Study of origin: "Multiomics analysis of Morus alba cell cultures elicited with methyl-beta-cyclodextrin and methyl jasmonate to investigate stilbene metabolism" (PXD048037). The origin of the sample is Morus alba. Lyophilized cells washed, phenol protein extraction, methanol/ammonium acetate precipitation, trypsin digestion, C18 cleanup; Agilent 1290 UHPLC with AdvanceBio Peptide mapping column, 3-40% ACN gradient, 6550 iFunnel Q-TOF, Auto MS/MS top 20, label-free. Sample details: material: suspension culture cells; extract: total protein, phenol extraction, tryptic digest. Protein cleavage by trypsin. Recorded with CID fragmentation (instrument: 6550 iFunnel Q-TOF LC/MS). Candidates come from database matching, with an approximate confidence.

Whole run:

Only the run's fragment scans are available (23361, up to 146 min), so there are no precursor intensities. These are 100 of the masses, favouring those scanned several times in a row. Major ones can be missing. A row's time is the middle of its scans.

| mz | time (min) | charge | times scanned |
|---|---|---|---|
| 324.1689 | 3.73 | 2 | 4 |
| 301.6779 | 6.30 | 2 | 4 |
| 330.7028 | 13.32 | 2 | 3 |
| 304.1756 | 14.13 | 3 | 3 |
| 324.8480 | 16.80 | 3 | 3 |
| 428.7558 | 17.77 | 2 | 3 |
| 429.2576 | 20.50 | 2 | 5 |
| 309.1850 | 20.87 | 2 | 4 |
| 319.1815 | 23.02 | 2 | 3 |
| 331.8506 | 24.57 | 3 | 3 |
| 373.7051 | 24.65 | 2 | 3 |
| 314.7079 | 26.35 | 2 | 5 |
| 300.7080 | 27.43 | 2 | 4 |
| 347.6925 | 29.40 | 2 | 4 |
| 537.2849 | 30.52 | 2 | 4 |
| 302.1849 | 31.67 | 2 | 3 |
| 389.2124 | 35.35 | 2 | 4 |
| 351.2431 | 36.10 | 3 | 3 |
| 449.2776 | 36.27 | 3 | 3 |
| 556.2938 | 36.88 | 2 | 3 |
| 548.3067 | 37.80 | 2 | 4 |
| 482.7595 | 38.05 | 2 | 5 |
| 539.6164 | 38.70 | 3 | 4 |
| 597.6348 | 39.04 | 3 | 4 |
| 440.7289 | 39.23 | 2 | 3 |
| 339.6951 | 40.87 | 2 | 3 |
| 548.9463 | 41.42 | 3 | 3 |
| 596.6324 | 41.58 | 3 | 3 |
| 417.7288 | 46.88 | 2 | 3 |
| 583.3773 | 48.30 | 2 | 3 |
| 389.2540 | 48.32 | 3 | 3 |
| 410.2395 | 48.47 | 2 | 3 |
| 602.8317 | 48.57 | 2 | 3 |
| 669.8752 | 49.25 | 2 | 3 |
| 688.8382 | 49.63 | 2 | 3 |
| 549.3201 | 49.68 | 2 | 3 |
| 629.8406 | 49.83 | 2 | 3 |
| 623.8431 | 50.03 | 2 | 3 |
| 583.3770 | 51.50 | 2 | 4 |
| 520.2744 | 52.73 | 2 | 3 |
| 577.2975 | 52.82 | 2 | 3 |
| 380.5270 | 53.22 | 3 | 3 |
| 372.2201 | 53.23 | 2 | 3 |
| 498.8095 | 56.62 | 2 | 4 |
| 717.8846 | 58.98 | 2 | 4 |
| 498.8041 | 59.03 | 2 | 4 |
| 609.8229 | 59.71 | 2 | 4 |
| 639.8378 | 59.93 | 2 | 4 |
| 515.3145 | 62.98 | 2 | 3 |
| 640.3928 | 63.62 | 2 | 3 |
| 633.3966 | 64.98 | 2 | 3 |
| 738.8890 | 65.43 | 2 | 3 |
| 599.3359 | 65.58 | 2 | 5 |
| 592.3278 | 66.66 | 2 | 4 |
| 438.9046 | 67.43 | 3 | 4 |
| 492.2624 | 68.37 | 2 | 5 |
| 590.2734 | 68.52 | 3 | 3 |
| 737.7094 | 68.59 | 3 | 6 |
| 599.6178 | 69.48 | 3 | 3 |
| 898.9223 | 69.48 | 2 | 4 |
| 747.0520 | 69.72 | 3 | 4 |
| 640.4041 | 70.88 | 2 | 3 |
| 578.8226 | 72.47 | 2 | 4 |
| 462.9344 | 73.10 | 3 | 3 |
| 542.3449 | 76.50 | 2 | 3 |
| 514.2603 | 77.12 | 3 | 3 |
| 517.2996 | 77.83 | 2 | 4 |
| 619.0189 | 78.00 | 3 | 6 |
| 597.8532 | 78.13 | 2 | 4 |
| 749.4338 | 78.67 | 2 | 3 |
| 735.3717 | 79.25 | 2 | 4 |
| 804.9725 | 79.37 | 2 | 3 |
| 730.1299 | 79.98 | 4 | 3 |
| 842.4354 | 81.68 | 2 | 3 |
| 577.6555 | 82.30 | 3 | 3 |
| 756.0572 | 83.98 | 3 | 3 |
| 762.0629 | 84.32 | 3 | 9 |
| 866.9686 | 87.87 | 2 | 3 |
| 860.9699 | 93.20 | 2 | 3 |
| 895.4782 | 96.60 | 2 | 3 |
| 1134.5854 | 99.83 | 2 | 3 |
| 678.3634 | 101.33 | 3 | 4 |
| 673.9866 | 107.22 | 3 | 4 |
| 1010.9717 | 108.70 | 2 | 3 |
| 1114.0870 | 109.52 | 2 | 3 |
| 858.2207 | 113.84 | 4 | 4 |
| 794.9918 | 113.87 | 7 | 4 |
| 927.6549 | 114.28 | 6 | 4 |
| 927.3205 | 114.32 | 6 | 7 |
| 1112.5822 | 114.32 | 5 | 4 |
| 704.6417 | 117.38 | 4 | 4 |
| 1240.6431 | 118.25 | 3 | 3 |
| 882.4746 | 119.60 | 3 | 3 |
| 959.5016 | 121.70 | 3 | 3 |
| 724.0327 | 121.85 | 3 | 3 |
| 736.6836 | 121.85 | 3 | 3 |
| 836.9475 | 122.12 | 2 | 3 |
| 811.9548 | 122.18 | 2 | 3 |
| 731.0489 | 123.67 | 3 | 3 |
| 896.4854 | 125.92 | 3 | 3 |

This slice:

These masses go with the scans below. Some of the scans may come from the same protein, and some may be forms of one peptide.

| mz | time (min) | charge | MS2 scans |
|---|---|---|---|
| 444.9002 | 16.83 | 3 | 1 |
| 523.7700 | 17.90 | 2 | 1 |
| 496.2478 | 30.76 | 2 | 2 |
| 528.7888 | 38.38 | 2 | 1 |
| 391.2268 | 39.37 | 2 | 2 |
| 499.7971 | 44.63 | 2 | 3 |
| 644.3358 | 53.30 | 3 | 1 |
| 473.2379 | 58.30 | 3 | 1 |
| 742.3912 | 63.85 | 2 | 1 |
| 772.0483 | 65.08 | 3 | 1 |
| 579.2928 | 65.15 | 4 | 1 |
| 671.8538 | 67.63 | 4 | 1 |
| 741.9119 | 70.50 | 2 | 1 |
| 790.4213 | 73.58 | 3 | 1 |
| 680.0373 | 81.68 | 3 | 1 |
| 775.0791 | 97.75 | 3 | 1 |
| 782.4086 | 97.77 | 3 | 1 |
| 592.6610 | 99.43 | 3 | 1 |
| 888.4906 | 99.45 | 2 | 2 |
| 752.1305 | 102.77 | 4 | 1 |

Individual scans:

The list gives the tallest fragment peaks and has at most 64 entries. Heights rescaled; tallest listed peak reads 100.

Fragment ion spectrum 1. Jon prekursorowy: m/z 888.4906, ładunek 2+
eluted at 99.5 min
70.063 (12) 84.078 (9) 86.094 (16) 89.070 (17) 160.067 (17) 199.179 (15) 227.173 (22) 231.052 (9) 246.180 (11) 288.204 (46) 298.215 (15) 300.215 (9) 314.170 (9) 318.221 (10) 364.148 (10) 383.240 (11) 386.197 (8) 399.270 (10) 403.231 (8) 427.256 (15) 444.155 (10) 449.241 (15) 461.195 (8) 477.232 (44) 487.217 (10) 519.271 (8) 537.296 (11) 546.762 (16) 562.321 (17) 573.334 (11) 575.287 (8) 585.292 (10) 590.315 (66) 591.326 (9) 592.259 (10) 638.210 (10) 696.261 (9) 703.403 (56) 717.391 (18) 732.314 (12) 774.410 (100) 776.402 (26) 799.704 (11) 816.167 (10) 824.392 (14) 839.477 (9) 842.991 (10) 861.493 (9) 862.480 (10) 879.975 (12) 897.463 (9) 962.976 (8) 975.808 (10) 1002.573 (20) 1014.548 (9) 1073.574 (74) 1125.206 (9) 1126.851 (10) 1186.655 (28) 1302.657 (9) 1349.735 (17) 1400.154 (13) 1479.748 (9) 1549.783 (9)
Interpreted peaks:
774.410: y8
1073.574: y10
590.315: b5
703.403: b6
288.204: y2
477.232: internal IAEY
1186.655: y11
227.173: b2
1002.573: b8
717.391: y7
562.321: a5
1349.735: y12
86.094: imm(L/I)
199.179: a2
427.256: b4
298.215: b3
879.975: p-NH3^2
537.296: y10^2
573.334: y5
364.148: internal AEY
1549.783: y14
314.170: internal IAE
403.231: y3
386.197: y3-NH3
Plausible peptides:
1. IIAEYIWIGGSGLDLR: 0.99

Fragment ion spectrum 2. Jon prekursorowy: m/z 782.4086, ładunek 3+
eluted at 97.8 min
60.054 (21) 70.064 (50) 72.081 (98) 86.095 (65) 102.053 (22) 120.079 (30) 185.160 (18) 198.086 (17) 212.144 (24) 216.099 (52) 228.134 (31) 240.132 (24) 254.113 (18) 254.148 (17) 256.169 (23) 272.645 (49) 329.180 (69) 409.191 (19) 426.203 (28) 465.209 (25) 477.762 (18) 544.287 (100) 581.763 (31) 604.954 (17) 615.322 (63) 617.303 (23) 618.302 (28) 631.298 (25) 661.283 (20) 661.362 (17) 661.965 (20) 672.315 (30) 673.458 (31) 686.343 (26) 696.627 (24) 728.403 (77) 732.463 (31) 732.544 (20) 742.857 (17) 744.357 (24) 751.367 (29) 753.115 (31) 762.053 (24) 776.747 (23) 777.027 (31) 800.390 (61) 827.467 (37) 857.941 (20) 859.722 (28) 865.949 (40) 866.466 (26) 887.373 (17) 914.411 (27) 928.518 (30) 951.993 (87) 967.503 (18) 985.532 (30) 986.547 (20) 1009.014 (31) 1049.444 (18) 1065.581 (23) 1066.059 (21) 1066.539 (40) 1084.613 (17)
Interpreted peaks:
544.287: y5
72.081: imm(V)
951.993: y19^2
728.403: y7
329.180: b3
86.095: imm(L/I)
615.322: y6
216.099: b2
70.064: imm(P)
272.645: y5^2
827.467: y8
228.134: internal NL
1009.014: y20^2
928.518: y9
985.532: y10
426.203: b4-NH3
1065.581: y21^2
776.747: p-NH3^3
1049.444: b10
1084.613: y11
198.086: b2-H2O
Plausible peptides:
1. TNLNPSEVGDIVVGTVLAPGSQR plus a sodium ion in place of a proton (+21.982 Da), site not determined: 0.90

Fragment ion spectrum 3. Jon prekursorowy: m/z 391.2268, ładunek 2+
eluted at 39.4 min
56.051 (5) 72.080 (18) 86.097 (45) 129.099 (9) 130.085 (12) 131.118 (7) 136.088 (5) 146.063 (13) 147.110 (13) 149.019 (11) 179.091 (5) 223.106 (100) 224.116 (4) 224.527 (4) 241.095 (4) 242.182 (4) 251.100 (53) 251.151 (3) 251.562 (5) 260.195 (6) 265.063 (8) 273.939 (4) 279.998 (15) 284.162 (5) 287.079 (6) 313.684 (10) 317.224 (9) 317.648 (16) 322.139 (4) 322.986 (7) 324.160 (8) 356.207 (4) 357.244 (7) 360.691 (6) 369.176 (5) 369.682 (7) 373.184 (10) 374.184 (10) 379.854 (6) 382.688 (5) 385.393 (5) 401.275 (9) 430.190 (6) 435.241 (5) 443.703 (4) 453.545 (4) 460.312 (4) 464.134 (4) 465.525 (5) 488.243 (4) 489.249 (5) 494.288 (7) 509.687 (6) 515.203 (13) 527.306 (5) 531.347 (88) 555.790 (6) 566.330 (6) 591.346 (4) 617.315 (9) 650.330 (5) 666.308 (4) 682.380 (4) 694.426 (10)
Interpreted peaks:
223.106: a2
531.347: y5
251.100: b2
86.097: imm(L/I)
130.085: y1-NH3
694.426: y6
260.195: y2
Plausible peptides:
1. SYLGTIK: 0.55
2. anything else: 0.45

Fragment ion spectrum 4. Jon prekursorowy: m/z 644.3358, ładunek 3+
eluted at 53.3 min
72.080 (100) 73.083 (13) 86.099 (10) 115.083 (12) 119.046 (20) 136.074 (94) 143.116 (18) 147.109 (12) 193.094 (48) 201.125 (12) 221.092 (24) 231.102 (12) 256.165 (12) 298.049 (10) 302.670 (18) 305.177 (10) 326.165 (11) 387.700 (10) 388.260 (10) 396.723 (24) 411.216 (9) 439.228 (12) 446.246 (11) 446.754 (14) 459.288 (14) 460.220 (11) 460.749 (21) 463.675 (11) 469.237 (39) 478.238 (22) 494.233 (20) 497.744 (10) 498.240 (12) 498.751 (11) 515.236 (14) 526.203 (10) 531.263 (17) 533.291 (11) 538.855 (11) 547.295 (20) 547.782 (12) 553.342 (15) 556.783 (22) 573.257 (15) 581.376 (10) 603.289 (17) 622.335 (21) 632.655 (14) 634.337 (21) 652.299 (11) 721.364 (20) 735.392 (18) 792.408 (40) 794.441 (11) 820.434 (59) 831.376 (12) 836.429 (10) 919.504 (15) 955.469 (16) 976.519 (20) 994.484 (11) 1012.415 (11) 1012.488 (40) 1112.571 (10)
Interpreted peaks:
72.080: imm(V)
136.074: imm(Y)
820.434: b8
792.408: y8
1012.488: y10
469.237: y9-H2O^2
221.092: internal GY
478.238: y9^2
634.337: y6
721.364: b7
494.233: b4
976.519: b10
735.392: y7
955.469: y9
919.504: b9
73.083: imm(V) iso1
498.240: y10-NH3^2
256.165: internal VVG
547.782: y11-NH3^2
994.484: y10-H2O
533.291: y5
836.429: y17-NH3^2
305.177: y3
497.744: y10-H2O^2
387.700: y8-H2O^2
86.099: imm(L/I)
Plausible peptides:
1. ELNHGVAVVGYGTTLDGTK: 0.98

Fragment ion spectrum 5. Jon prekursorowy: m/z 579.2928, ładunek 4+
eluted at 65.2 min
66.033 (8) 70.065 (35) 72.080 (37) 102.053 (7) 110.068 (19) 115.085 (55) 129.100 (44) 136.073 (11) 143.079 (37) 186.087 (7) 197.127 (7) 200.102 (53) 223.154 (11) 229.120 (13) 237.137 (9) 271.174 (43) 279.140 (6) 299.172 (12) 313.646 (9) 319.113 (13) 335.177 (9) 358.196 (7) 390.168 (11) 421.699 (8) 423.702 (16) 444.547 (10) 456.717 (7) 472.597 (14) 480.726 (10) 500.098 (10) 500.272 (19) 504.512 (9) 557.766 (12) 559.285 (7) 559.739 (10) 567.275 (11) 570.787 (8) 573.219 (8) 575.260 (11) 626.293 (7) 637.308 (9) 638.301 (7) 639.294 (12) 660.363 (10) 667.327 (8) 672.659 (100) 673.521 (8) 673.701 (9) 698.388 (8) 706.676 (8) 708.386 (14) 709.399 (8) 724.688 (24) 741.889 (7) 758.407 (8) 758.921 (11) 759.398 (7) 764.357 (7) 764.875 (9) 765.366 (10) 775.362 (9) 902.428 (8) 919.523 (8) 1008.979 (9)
Interpreted peaks:
672.659: y17^3
115.085: a2
200.102: b3
271.174: a4
143.079: b2
72.080: imm(V)
70.065: imm(P)
724.688: y19^3
423.702: y7^2
229.120: internal EV
639.294: y11^2
299.172: b4
557.766: y10^2
390.168: internal PYE
567.275: y4
136.073: imm(Y)
480.726: y8^2
775.362: y6
638.301: y5
626.293: internal PYEVH
102.053: imm(E)
764.357: y13^2
197.127: internal VP
186.087: internal NA
559.285: b6
Plausible peptides:
1. AAGVPYEVHIYPGNAHAFMNR: 0.90

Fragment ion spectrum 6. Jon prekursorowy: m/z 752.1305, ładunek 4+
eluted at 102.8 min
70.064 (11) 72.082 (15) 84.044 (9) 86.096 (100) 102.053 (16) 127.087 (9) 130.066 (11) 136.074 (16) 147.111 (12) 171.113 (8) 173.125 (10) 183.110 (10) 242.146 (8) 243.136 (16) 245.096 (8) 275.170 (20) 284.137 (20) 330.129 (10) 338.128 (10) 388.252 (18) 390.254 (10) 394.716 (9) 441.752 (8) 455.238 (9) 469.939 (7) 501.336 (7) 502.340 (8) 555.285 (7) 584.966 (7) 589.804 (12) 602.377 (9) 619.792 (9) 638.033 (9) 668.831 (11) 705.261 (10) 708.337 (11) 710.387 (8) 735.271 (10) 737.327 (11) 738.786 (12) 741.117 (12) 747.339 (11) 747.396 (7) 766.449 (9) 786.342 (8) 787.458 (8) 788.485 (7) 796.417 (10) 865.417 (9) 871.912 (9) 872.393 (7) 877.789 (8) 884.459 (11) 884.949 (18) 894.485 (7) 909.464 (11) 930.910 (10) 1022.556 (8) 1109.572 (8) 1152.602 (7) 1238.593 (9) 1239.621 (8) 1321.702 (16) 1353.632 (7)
Interpreted peaks:
86.096: imm(L/I)
275.170: y2
388.252: y3
1321.702: y11
136.074: imm(Y)
72.082: imm(V)
147.111: y1
70.064: imm(P)
909.464: b8
884.459: y14^2
330.129: internal AEE
1238.593: b11
619.792: b11^2
84.044: imm(E-H2O)
455.238: b8^2
602.377: y5
1109.572: b10
1022.556: y8
894.485: y7
555.285: b10^2
501.336: y4
Plausible peptides:
1. IFSHPDVIAEEPWYGIEQEYTLLQK: 0.90

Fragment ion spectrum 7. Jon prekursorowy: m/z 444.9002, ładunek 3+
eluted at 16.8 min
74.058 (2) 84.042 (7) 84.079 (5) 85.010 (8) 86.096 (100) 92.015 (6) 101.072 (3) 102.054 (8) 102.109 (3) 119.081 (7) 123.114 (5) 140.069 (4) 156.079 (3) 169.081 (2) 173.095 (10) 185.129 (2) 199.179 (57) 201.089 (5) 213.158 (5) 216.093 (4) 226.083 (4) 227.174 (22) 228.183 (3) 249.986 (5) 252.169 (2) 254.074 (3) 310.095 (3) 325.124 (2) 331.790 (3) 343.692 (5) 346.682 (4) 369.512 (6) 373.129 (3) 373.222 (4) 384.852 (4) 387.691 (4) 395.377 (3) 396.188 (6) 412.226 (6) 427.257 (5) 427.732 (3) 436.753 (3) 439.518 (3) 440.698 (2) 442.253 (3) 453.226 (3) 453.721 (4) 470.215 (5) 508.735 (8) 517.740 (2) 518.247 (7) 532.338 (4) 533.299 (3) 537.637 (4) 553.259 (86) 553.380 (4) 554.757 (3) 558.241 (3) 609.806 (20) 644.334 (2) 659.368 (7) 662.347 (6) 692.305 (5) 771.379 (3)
Interpreted peaks:
86.096: imm(L/I)
553.259: y9^2
199.179: a2
227.174: b2
609.806: y10^2
102.054: imm(E)
508.735: y8-H2O^2
662.347: y5
201.089: internal AE
427.257: b4
387.691: y6-NH3^2
453.226: y7^2
533.299: y4
517.740: y8^2
185.129: internal LA
644.334: y5-H2O
Plausible peptides:
1. LLAENEETKER as its M+1 isotope: 0.99

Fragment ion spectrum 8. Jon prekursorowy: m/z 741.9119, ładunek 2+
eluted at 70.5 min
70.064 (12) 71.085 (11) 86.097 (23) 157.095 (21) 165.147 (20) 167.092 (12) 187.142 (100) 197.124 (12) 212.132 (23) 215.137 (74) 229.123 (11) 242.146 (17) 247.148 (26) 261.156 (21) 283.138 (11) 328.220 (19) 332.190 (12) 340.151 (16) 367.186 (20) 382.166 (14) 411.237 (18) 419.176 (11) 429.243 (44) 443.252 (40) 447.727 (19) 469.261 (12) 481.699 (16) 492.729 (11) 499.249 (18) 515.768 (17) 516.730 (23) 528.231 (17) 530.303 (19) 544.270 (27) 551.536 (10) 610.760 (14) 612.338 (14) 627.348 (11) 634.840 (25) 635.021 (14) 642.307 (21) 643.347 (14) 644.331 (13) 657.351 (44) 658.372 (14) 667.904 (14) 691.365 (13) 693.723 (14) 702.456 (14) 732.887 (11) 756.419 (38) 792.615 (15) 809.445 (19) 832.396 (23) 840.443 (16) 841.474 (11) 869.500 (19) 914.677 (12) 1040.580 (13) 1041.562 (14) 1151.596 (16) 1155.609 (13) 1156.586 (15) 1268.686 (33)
Interpreted peaks:
187.142: a2
215.137: b2
429.243: y4
657.351: y6
443.252: b4
756.419: y7
1268.686: y12
544.270: y5
634.840: y12^2
86.097: imm(L/I)
261.156: y2
809.445: b8-NH3
869.500: y8
328.220: b3
1040.580: y10
1155.609: y11
70.064: imm(P)
197.124: b2-H2O
332.190: y3
283.138: internal PAN
Plausible peptides:
1. TILDGNLVIDPANK: 0.99

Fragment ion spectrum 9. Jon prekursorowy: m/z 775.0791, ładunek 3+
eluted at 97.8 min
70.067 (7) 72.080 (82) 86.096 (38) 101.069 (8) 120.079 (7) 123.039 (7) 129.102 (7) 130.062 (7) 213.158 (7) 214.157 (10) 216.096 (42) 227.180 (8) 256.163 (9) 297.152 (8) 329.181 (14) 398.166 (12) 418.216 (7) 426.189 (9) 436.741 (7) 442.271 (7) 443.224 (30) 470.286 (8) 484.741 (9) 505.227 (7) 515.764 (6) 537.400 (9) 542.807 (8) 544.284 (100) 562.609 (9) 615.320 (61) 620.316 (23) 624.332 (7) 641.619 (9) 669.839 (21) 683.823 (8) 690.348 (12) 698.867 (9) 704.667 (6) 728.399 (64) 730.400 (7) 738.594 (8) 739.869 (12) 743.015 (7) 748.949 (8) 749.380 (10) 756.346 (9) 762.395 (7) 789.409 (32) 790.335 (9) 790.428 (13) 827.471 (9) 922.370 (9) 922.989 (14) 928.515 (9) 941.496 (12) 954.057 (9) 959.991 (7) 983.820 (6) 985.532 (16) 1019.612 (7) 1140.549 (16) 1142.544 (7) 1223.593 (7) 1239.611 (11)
Relative to scan 2, the neutral mass is about 21.99 Da lighter. Recurring here: that scan's b2, b3, y5, y6, y7, y8, y9 and y10.
Interpreted peaks:
544.284: y5
72.080: imm(V)
728.399: y7
615.320: y6
216.096: b2
86.096: imm(L/I)
443.224: b4
1140.549: b11
985.532: y10
329.181: b3
1239.611: b12
827.471: y8
928.515: y9
256.163: internal VVG
756.346: b7
542.807: y11^2
101.069: imm(Q)
70.067: imm(P)
213.158: internal IV
Plausible peptides:
1. TNLNPSEVGDIVVGTVLAPGSQR: 0.99

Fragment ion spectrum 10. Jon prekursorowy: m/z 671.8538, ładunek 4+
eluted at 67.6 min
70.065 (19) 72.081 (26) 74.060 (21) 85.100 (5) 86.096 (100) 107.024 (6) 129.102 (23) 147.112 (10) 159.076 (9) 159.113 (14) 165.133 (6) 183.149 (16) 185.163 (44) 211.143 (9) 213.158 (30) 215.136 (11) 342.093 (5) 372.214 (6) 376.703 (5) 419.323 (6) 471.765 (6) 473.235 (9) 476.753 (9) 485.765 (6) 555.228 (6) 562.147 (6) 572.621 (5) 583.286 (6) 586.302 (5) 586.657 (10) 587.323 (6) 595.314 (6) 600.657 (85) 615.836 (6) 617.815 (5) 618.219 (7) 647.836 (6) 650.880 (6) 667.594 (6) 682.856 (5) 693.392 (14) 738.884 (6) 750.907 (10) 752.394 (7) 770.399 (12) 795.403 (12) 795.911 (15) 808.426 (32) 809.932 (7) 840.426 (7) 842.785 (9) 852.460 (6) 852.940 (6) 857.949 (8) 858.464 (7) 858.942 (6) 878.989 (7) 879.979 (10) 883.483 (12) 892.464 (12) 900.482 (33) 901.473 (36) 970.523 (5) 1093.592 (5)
Interpreted peaks:
86.096: imm(L/I)
901.473: y17^2
808.426: y15^2
72.081: imm(V)
129.102: y1-H2O
74.060: y1^2
70.065: imm(P)
693.392: y13^2
883.483: b9
770.399: b8
892.464: y17-H2O^2
147.112: y1
750.907: y14^2
473.235: b5
842.785: y24^3
159.076: b2
476.753: b10-H2O^2
857.949: y16^2
752.394: b8-H2O
852.940: b17-H2O^2
667.594: p-NH3^4
485.765: b10^2
376.703: b8-H2O^2
970.523: b10
Plausible peptides:
1. TGGEKPVTISVDDGIRPNTTLSDLAK: 0.90

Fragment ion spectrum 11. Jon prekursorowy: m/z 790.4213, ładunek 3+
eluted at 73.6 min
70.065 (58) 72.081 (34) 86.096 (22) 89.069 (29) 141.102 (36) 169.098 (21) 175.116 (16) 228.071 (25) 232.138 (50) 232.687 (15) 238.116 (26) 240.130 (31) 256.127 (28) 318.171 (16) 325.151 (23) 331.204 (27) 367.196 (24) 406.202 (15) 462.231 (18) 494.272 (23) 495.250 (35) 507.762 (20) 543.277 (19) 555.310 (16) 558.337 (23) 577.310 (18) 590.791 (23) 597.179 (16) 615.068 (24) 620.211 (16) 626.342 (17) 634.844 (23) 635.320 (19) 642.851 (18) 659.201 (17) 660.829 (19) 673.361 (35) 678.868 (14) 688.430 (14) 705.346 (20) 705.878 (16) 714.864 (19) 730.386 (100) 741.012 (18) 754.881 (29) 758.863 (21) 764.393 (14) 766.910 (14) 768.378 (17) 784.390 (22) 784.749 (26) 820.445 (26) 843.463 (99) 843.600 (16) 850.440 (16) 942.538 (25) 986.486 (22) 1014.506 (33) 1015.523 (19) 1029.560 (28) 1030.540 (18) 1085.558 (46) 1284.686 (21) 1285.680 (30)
Interpreted peaks:
730.386: y7
843.463: y8
70.065: imm(P)
232.138: y2
1085.558: b11
141.102: a2
673.361: y6
72.081: imm(V)
1014.506: b10
240.130: b3
1285.680: y13 iso1
754.881: b16-H2O^2
1029.560: y10
256.127: internal APS
331.204: y3
784.749: p-NH3^3
820.445: b17^2
238.116: internal APS-H2O
942.538: y9
558.337: y5
86.096: imm(L/I)
1284.686: y13
169.098: b2
507.762: b10^2
705.346: b15-H2O^2
635.320: b13^2
543.277: b11^2
462.231: internal KDAF
642.851: y13^2
768.378: b8
555.310: internal PSASVI
175.116: y1
Plausible peptides:
1. APAVDKDAFVAPSASVIGDVQVGR: 0.99

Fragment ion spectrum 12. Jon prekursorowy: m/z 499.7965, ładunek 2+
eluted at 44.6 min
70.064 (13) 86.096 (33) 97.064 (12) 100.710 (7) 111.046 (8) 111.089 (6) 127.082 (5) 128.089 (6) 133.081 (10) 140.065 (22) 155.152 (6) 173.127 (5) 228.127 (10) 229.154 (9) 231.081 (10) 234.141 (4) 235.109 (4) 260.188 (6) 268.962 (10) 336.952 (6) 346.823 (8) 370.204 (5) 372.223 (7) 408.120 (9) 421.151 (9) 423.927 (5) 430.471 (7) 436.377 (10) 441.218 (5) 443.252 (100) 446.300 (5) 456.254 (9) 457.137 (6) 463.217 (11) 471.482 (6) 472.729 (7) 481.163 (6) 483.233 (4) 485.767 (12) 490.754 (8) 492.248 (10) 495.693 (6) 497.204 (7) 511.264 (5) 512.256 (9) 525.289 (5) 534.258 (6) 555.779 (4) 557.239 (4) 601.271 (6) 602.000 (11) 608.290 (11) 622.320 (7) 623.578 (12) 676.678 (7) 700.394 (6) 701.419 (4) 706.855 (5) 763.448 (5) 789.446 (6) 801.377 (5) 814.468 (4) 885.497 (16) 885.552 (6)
Interpreted peaks:
443.252: y8^2
86.096: imm(L/I)
885.497: y8
70.064: imm(P)
446.300: y4
234.141: y2
Plausible peptides:
1. IPDNIIVSK: 0.65
2. anything else: 0.35

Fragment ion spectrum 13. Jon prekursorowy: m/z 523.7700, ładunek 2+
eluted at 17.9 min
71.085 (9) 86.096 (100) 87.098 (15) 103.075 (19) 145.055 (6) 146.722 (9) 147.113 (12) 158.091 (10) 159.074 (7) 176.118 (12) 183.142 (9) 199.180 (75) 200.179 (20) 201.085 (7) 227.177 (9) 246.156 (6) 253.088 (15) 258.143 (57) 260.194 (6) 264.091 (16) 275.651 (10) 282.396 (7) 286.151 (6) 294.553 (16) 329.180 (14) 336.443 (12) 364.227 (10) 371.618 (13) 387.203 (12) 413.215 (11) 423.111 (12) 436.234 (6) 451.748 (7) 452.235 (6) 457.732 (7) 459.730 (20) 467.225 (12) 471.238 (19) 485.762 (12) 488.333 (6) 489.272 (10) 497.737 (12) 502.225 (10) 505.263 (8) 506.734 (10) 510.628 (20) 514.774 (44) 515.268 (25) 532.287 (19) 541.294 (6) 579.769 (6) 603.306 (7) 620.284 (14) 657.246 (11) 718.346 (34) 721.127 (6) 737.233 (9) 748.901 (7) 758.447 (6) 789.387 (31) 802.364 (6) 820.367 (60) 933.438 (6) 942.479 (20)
Interpreted peaks:
86.096: imm(L/I)
199.180: a2
820.367: y7
514.774: p-H2O^2
515.268: p-NH3^2
87.098: imm(L/I) iso1
620.284: y5
467.225: y8^2
147.113: y1
227.177: b2
933.438: y8
802.364: y7-H2O
541.294: b5
Plausible peptides:
1. LLAENEETK: 0.95

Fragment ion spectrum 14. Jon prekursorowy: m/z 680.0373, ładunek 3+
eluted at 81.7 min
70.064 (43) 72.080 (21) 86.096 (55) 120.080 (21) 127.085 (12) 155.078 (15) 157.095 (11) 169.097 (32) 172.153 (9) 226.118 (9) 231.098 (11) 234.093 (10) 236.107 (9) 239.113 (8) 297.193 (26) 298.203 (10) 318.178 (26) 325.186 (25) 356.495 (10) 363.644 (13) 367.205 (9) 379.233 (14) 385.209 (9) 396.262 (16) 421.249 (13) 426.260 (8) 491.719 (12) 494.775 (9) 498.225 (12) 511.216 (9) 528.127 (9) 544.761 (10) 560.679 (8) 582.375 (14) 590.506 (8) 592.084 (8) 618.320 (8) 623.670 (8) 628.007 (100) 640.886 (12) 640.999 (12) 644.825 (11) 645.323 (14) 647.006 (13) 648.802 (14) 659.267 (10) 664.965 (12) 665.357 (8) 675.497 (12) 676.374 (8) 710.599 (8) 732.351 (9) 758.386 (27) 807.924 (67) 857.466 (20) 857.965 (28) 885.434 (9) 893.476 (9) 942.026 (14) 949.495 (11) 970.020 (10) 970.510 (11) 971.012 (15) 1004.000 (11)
Interpreted peaks:
628.007: y19^3
807.924: y16^2
86.096: imm(L/I)
70.064: imm(P)
857.965: y17^2 iso1
758.386: y15^2
318.178: y4
297.193: a4
325.186: b4
120.080: imm(F)
72.080: imm(V)
857.466: y17^2
645.323: y13^2 iso1
647.006: y20^3
644.825: y13^2
157.095: b2
970.020: y20^2
544.761: y11^2
226.118: internal GPA
618.320: y7-NH3
Plausible peptides:
1. VGPAVVNISIHQGMFGIGGGK: 0.90

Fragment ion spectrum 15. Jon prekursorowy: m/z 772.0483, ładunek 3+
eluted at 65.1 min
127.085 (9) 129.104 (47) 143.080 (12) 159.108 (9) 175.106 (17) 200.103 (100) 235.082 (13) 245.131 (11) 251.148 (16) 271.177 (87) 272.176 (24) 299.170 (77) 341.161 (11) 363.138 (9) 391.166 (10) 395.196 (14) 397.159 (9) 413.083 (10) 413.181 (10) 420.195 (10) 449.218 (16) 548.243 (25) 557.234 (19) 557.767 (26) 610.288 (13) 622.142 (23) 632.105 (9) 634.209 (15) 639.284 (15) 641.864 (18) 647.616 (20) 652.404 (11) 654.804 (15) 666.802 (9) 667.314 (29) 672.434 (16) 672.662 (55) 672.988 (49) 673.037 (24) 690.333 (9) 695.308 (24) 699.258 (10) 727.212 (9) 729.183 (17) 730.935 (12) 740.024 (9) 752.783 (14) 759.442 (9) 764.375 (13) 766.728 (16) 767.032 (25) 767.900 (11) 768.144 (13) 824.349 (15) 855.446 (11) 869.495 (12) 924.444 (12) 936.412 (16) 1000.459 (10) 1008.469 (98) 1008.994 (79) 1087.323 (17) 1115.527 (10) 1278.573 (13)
Same neutral mass as scan 5, in a different charge state and at about the same time. The peaks in common include scan 5's b2, b3, b4, y10^2, y11^2 and y13^2.
Interpreted peaks:
200.103: b3
1008.469: y17^2
299.170: b4
557.767: y10^2
639.284: y11^2
764.375: y13^2
143.080: b2
924.444: b9
1000.459: y9-NH3
420.195: y3
Plausible peptides:
1. AAGVPYEVHIYPGNAHAFMNR: 0.90

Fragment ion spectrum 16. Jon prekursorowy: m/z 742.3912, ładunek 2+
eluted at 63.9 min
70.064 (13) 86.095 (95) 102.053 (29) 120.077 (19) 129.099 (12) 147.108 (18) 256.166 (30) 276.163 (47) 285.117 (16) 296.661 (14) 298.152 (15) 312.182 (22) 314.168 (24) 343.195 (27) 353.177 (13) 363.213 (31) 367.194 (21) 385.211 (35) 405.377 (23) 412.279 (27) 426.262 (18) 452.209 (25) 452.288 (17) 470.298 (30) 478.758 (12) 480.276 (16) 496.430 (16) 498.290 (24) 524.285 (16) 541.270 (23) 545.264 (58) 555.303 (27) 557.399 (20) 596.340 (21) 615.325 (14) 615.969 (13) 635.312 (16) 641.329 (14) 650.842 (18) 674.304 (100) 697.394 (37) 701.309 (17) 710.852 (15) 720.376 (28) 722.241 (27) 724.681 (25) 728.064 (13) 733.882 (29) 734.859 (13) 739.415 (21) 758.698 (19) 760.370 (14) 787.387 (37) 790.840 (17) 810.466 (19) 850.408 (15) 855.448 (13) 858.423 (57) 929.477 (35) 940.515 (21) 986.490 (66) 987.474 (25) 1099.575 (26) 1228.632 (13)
Interpreted peaks:
674.304: y6
86.095: imm(L/I)
986.490: y10
545.264: y5
858.423: y8
276.163: y2
787.387: y7
697.394: b8
929.477: y9
385.211: b4
470.298: a5
256.166: b3
733.882: p-NH3^2
555.303: b6
1099.575: y11
314.168: internal ALE
498.290: b5
367.194: b4-H2O
810.466: b9
480.276: b5-H2O
1228.632: y12
70.064: imm(P)
Plausible peptides:
1. AALELGAALEPGDTR: 0.99

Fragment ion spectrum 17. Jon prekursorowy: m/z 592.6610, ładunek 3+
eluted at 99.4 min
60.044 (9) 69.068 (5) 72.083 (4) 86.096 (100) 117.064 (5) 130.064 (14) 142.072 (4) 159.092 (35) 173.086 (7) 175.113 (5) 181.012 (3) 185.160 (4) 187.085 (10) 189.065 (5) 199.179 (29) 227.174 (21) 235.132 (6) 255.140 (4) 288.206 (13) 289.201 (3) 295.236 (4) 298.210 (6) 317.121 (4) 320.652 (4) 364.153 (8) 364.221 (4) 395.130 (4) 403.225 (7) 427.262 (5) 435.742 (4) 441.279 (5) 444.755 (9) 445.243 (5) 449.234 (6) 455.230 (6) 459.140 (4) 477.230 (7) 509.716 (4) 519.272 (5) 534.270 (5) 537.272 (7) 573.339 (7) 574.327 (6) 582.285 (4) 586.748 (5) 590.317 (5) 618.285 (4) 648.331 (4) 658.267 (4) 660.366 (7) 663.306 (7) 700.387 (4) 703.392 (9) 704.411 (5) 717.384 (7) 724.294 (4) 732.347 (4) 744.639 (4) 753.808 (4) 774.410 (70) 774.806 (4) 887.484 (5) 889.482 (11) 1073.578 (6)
The same neutral mass as scan 1, in a different charge state and at about the same time. The peaks in common include that scan's b5, b6, y2, y3, y5, y7, y8 and y10.
Interpreted peaks:
86.096: imm(L/I)
774.410: y8
159.092: imm(W)
199.179: a2
227.174: b2
288.206: y2
889.482: b7
703.392: b6
60.044: imm(S)
573.339: y5
477.230: internal IAEY
660.366: y6
717.384: y7
403.225: y3
298.210: b3
1073.578: y10
590.317: b5
427.262: b4
887.484: y9
435.742: y9-NH3^2
Plausible peptides:
1. IIAEYIWIGGSGLDLR: 0.99

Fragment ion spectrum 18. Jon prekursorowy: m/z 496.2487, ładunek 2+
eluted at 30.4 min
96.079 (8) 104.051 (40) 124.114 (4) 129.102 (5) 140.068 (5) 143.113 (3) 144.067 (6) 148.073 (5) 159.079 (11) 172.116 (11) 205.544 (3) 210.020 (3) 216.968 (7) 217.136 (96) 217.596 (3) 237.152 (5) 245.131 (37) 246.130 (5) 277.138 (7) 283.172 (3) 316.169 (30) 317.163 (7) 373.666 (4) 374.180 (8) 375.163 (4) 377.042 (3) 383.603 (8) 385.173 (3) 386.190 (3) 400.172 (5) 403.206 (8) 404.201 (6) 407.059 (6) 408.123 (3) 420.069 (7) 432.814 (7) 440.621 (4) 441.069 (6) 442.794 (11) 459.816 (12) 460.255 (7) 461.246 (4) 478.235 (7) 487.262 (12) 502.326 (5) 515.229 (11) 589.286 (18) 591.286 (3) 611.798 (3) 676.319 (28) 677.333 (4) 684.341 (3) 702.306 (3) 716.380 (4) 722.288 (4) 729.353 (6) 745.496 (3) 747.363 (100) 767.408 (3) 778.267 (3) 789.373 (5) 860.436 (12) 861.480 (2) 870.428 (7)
Interpreted peaks:
747.363: y7
217.136: a2
104.051: imm(M)
245.131: b2
316.169: b3
676.319: y6
589.286: y5
860.436: y8
403.206: b4
374.180: y7^2
460.255: y4
729.353: y7-H2O
Plausible peptides:
1. MIASEDIGR: 0.98

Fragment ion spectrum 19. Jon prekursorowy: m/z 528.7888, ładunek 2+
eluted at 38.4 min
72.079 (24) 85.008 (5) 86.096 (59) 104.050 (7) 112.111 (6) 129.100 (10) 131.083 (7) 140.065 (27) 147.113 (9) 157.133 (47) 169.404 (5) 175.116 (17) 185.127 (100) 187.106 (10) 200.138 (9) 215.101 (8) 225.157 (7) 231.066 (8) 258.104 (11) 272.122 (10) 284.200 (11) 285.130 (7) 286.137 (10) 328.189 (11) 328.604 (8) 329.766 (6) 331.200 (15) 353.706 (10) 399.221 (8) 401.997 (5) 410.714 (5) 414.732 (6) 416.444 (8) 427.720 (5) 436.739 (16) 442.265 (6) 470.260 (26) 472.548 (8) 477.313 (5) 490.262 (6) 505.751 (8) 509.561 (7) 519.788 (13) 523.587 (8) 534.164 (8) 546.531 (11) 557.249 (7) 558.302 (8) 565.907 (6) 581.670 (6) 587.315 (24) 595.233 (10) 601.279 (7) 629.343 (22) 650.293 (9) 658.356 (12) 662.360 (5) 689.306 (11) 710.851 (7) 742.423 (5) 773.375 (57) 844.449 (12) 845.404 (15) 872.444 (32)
Interpreted peaks:
185.127: b2
86.096: imm(L/I)
773.375: y7
157.133: a2
872.444: y8
470.260: b5
72.079: imm(V)
587.315: y5
175.116: y1
519.788: p-H2O^2
658.356: y6
284.200: b3
328.189: internal LVD
286.137: internal VDA
187.106: internal VD-CO
399.221: b4
215.101: internal VD
442.265: a5
490.262: y4
427.720: y8-H2O^2
Plausible peptides:
1. ALVDAPDTVR: 0.99

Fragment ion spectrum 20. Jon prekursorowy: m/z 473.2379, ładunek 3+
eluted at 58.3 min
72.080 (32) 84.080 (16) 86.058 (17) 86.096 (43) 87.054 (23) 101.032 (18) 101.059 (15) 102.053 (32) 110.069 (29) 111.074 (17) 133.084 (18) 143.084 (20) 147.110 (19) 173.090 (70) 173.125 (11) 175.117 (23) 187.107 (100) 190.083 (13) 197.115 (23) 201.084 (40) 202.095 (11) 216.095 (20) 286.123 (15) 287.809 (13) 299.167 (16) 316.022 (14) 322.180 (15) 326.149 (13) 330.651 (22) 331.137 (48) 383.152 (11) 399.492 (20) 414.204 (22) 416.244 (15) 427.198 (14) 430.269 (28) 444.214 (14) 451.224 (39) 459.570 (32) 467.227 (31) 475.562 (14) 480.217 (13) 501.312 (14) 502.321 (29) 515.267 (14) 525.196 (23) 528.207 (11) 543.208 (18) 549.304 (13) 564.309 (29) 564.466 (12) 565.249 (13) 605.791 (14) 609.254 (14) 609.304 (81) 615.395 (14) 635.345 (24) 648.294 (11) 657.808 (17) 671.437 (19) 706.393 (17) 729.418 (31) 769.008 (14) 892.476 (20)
Interpreted peaks: -
Plausible peptides: no peptide assigned

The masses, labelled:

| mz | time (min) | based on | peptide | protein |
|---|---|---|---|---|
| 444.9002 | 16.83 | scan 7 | LLAENEETKER as its M+1 isotope | Peroxisomal and mitochondrial division factor 2 (W9RHF1) |
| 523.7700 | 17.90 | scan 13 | LLAENEETK | Peroxisomal and mitochondrial division factor 2 (W9RHF1) |
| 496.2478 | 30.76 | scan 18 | MIASEDIGR | Complex III subunit II (W9RH22) |
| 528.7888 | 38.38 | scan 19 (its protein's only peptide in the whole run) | ALVDAPDTVR | Auxin-responsive protein (W9SFC7) (rests on one peptide) |
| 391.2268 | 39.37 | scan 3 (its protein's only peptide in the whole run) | SYLGTIK (uncertain) | Histone deacetylase (W9R3E8), if the peptide is right (rests on one peptide) |
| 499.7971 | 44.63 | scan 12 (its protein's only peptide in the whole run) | IPDNIIVSK (uncertain) | DNA repair RAD52-like protein (W9SHJ2), if the peptide is right (rests on one peptide) |
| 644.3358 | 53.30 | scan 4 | ELNHGVAVVGYGTTLDGTK | Vignain (W9RJW0) |
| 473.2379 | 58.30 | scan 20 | unknown | - |
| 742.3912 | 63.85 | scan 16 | AALELGAALEPGDTR | Protein SGT1 homolog (W9S0A6) |
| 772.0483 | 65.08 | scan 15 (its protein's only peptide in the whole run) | AAGVPYEVHIYPGNAHAFMNR | Dienelactone hydrolase domain-containing protein (W9QI13) (rests on one peptide) |
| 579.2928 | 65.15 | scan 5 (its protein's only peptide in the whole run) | AAGVPYEVHIYPGNAHAFMNR | Dienelactone hydrolase domain-containing protein (W9QI13) (rests on one peptide) |
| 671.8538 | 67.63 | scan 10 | TGGEKPVTISVDDGIRPNTTLSDLAK | acetyl-CoA C-acyltransferase (W9RJR4) |
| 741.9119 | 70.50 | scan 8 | TILDGNLVIDPANK | Outer envelope pore protein 24 (W9SHG8) |
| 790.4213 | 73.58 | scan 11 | APAVDKDAFVAPSASVIGDVQVGR | Gamma carbonic anhydrase 1 (W9SCY1) |
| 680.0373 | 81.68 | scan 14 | VGPAVVNISIHQGMFGIGGGK | Putative protease Do-like 14 (W9RQ48) |
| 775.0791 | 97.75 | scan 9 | TNLNPSEVGDIVVGTVLAPGSQR | acetyl-CoA C-acyltransferase (W9RJR4) |
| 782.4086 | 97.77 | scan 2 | TNLNPSEVGDIVVGTVLAPGSQR plus a sodium ion in place of a proton (+21.982 Da), site not determined | acetyl-CoA C-acyltransferase (W9RJR4) |
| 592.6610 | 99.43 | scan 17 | IIAEYIWIGGSGLDLR | Glutamine synthetase (W9SNP7) |
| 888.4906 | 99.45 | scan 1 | IIAEYIWIGGSGLDLR | Glutamine synthetase (W9SNP7) |
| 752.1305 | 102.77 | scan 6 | IFSHPDVIAEEPWYGIEQEYTLLQK | Glutamine synthetase (W9SNP7) |

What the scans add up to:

- Scans 1, 6 and 17: 2 peptides of Glutamine synthetase (L484_001109, W9SNP7, Morus notabilis). These scans cover residues 19-34 and 113-137 of its 327 residues.
- Scans 2, 9 and 10: 2 peptides of acetyl-CoA C-acyltransferase (L484_017921, W9RJR4, Morus notabilis). These scans cover residues 92-114 and 252-277 of its 464 residues.
- Scans 7 and 13: 2 peptides of Peroxisomal and mitochondrial division factor 2 (L484_021397, W9RHF1, Morus notabilis). These scans cover residues 25-35 of its 294 residues.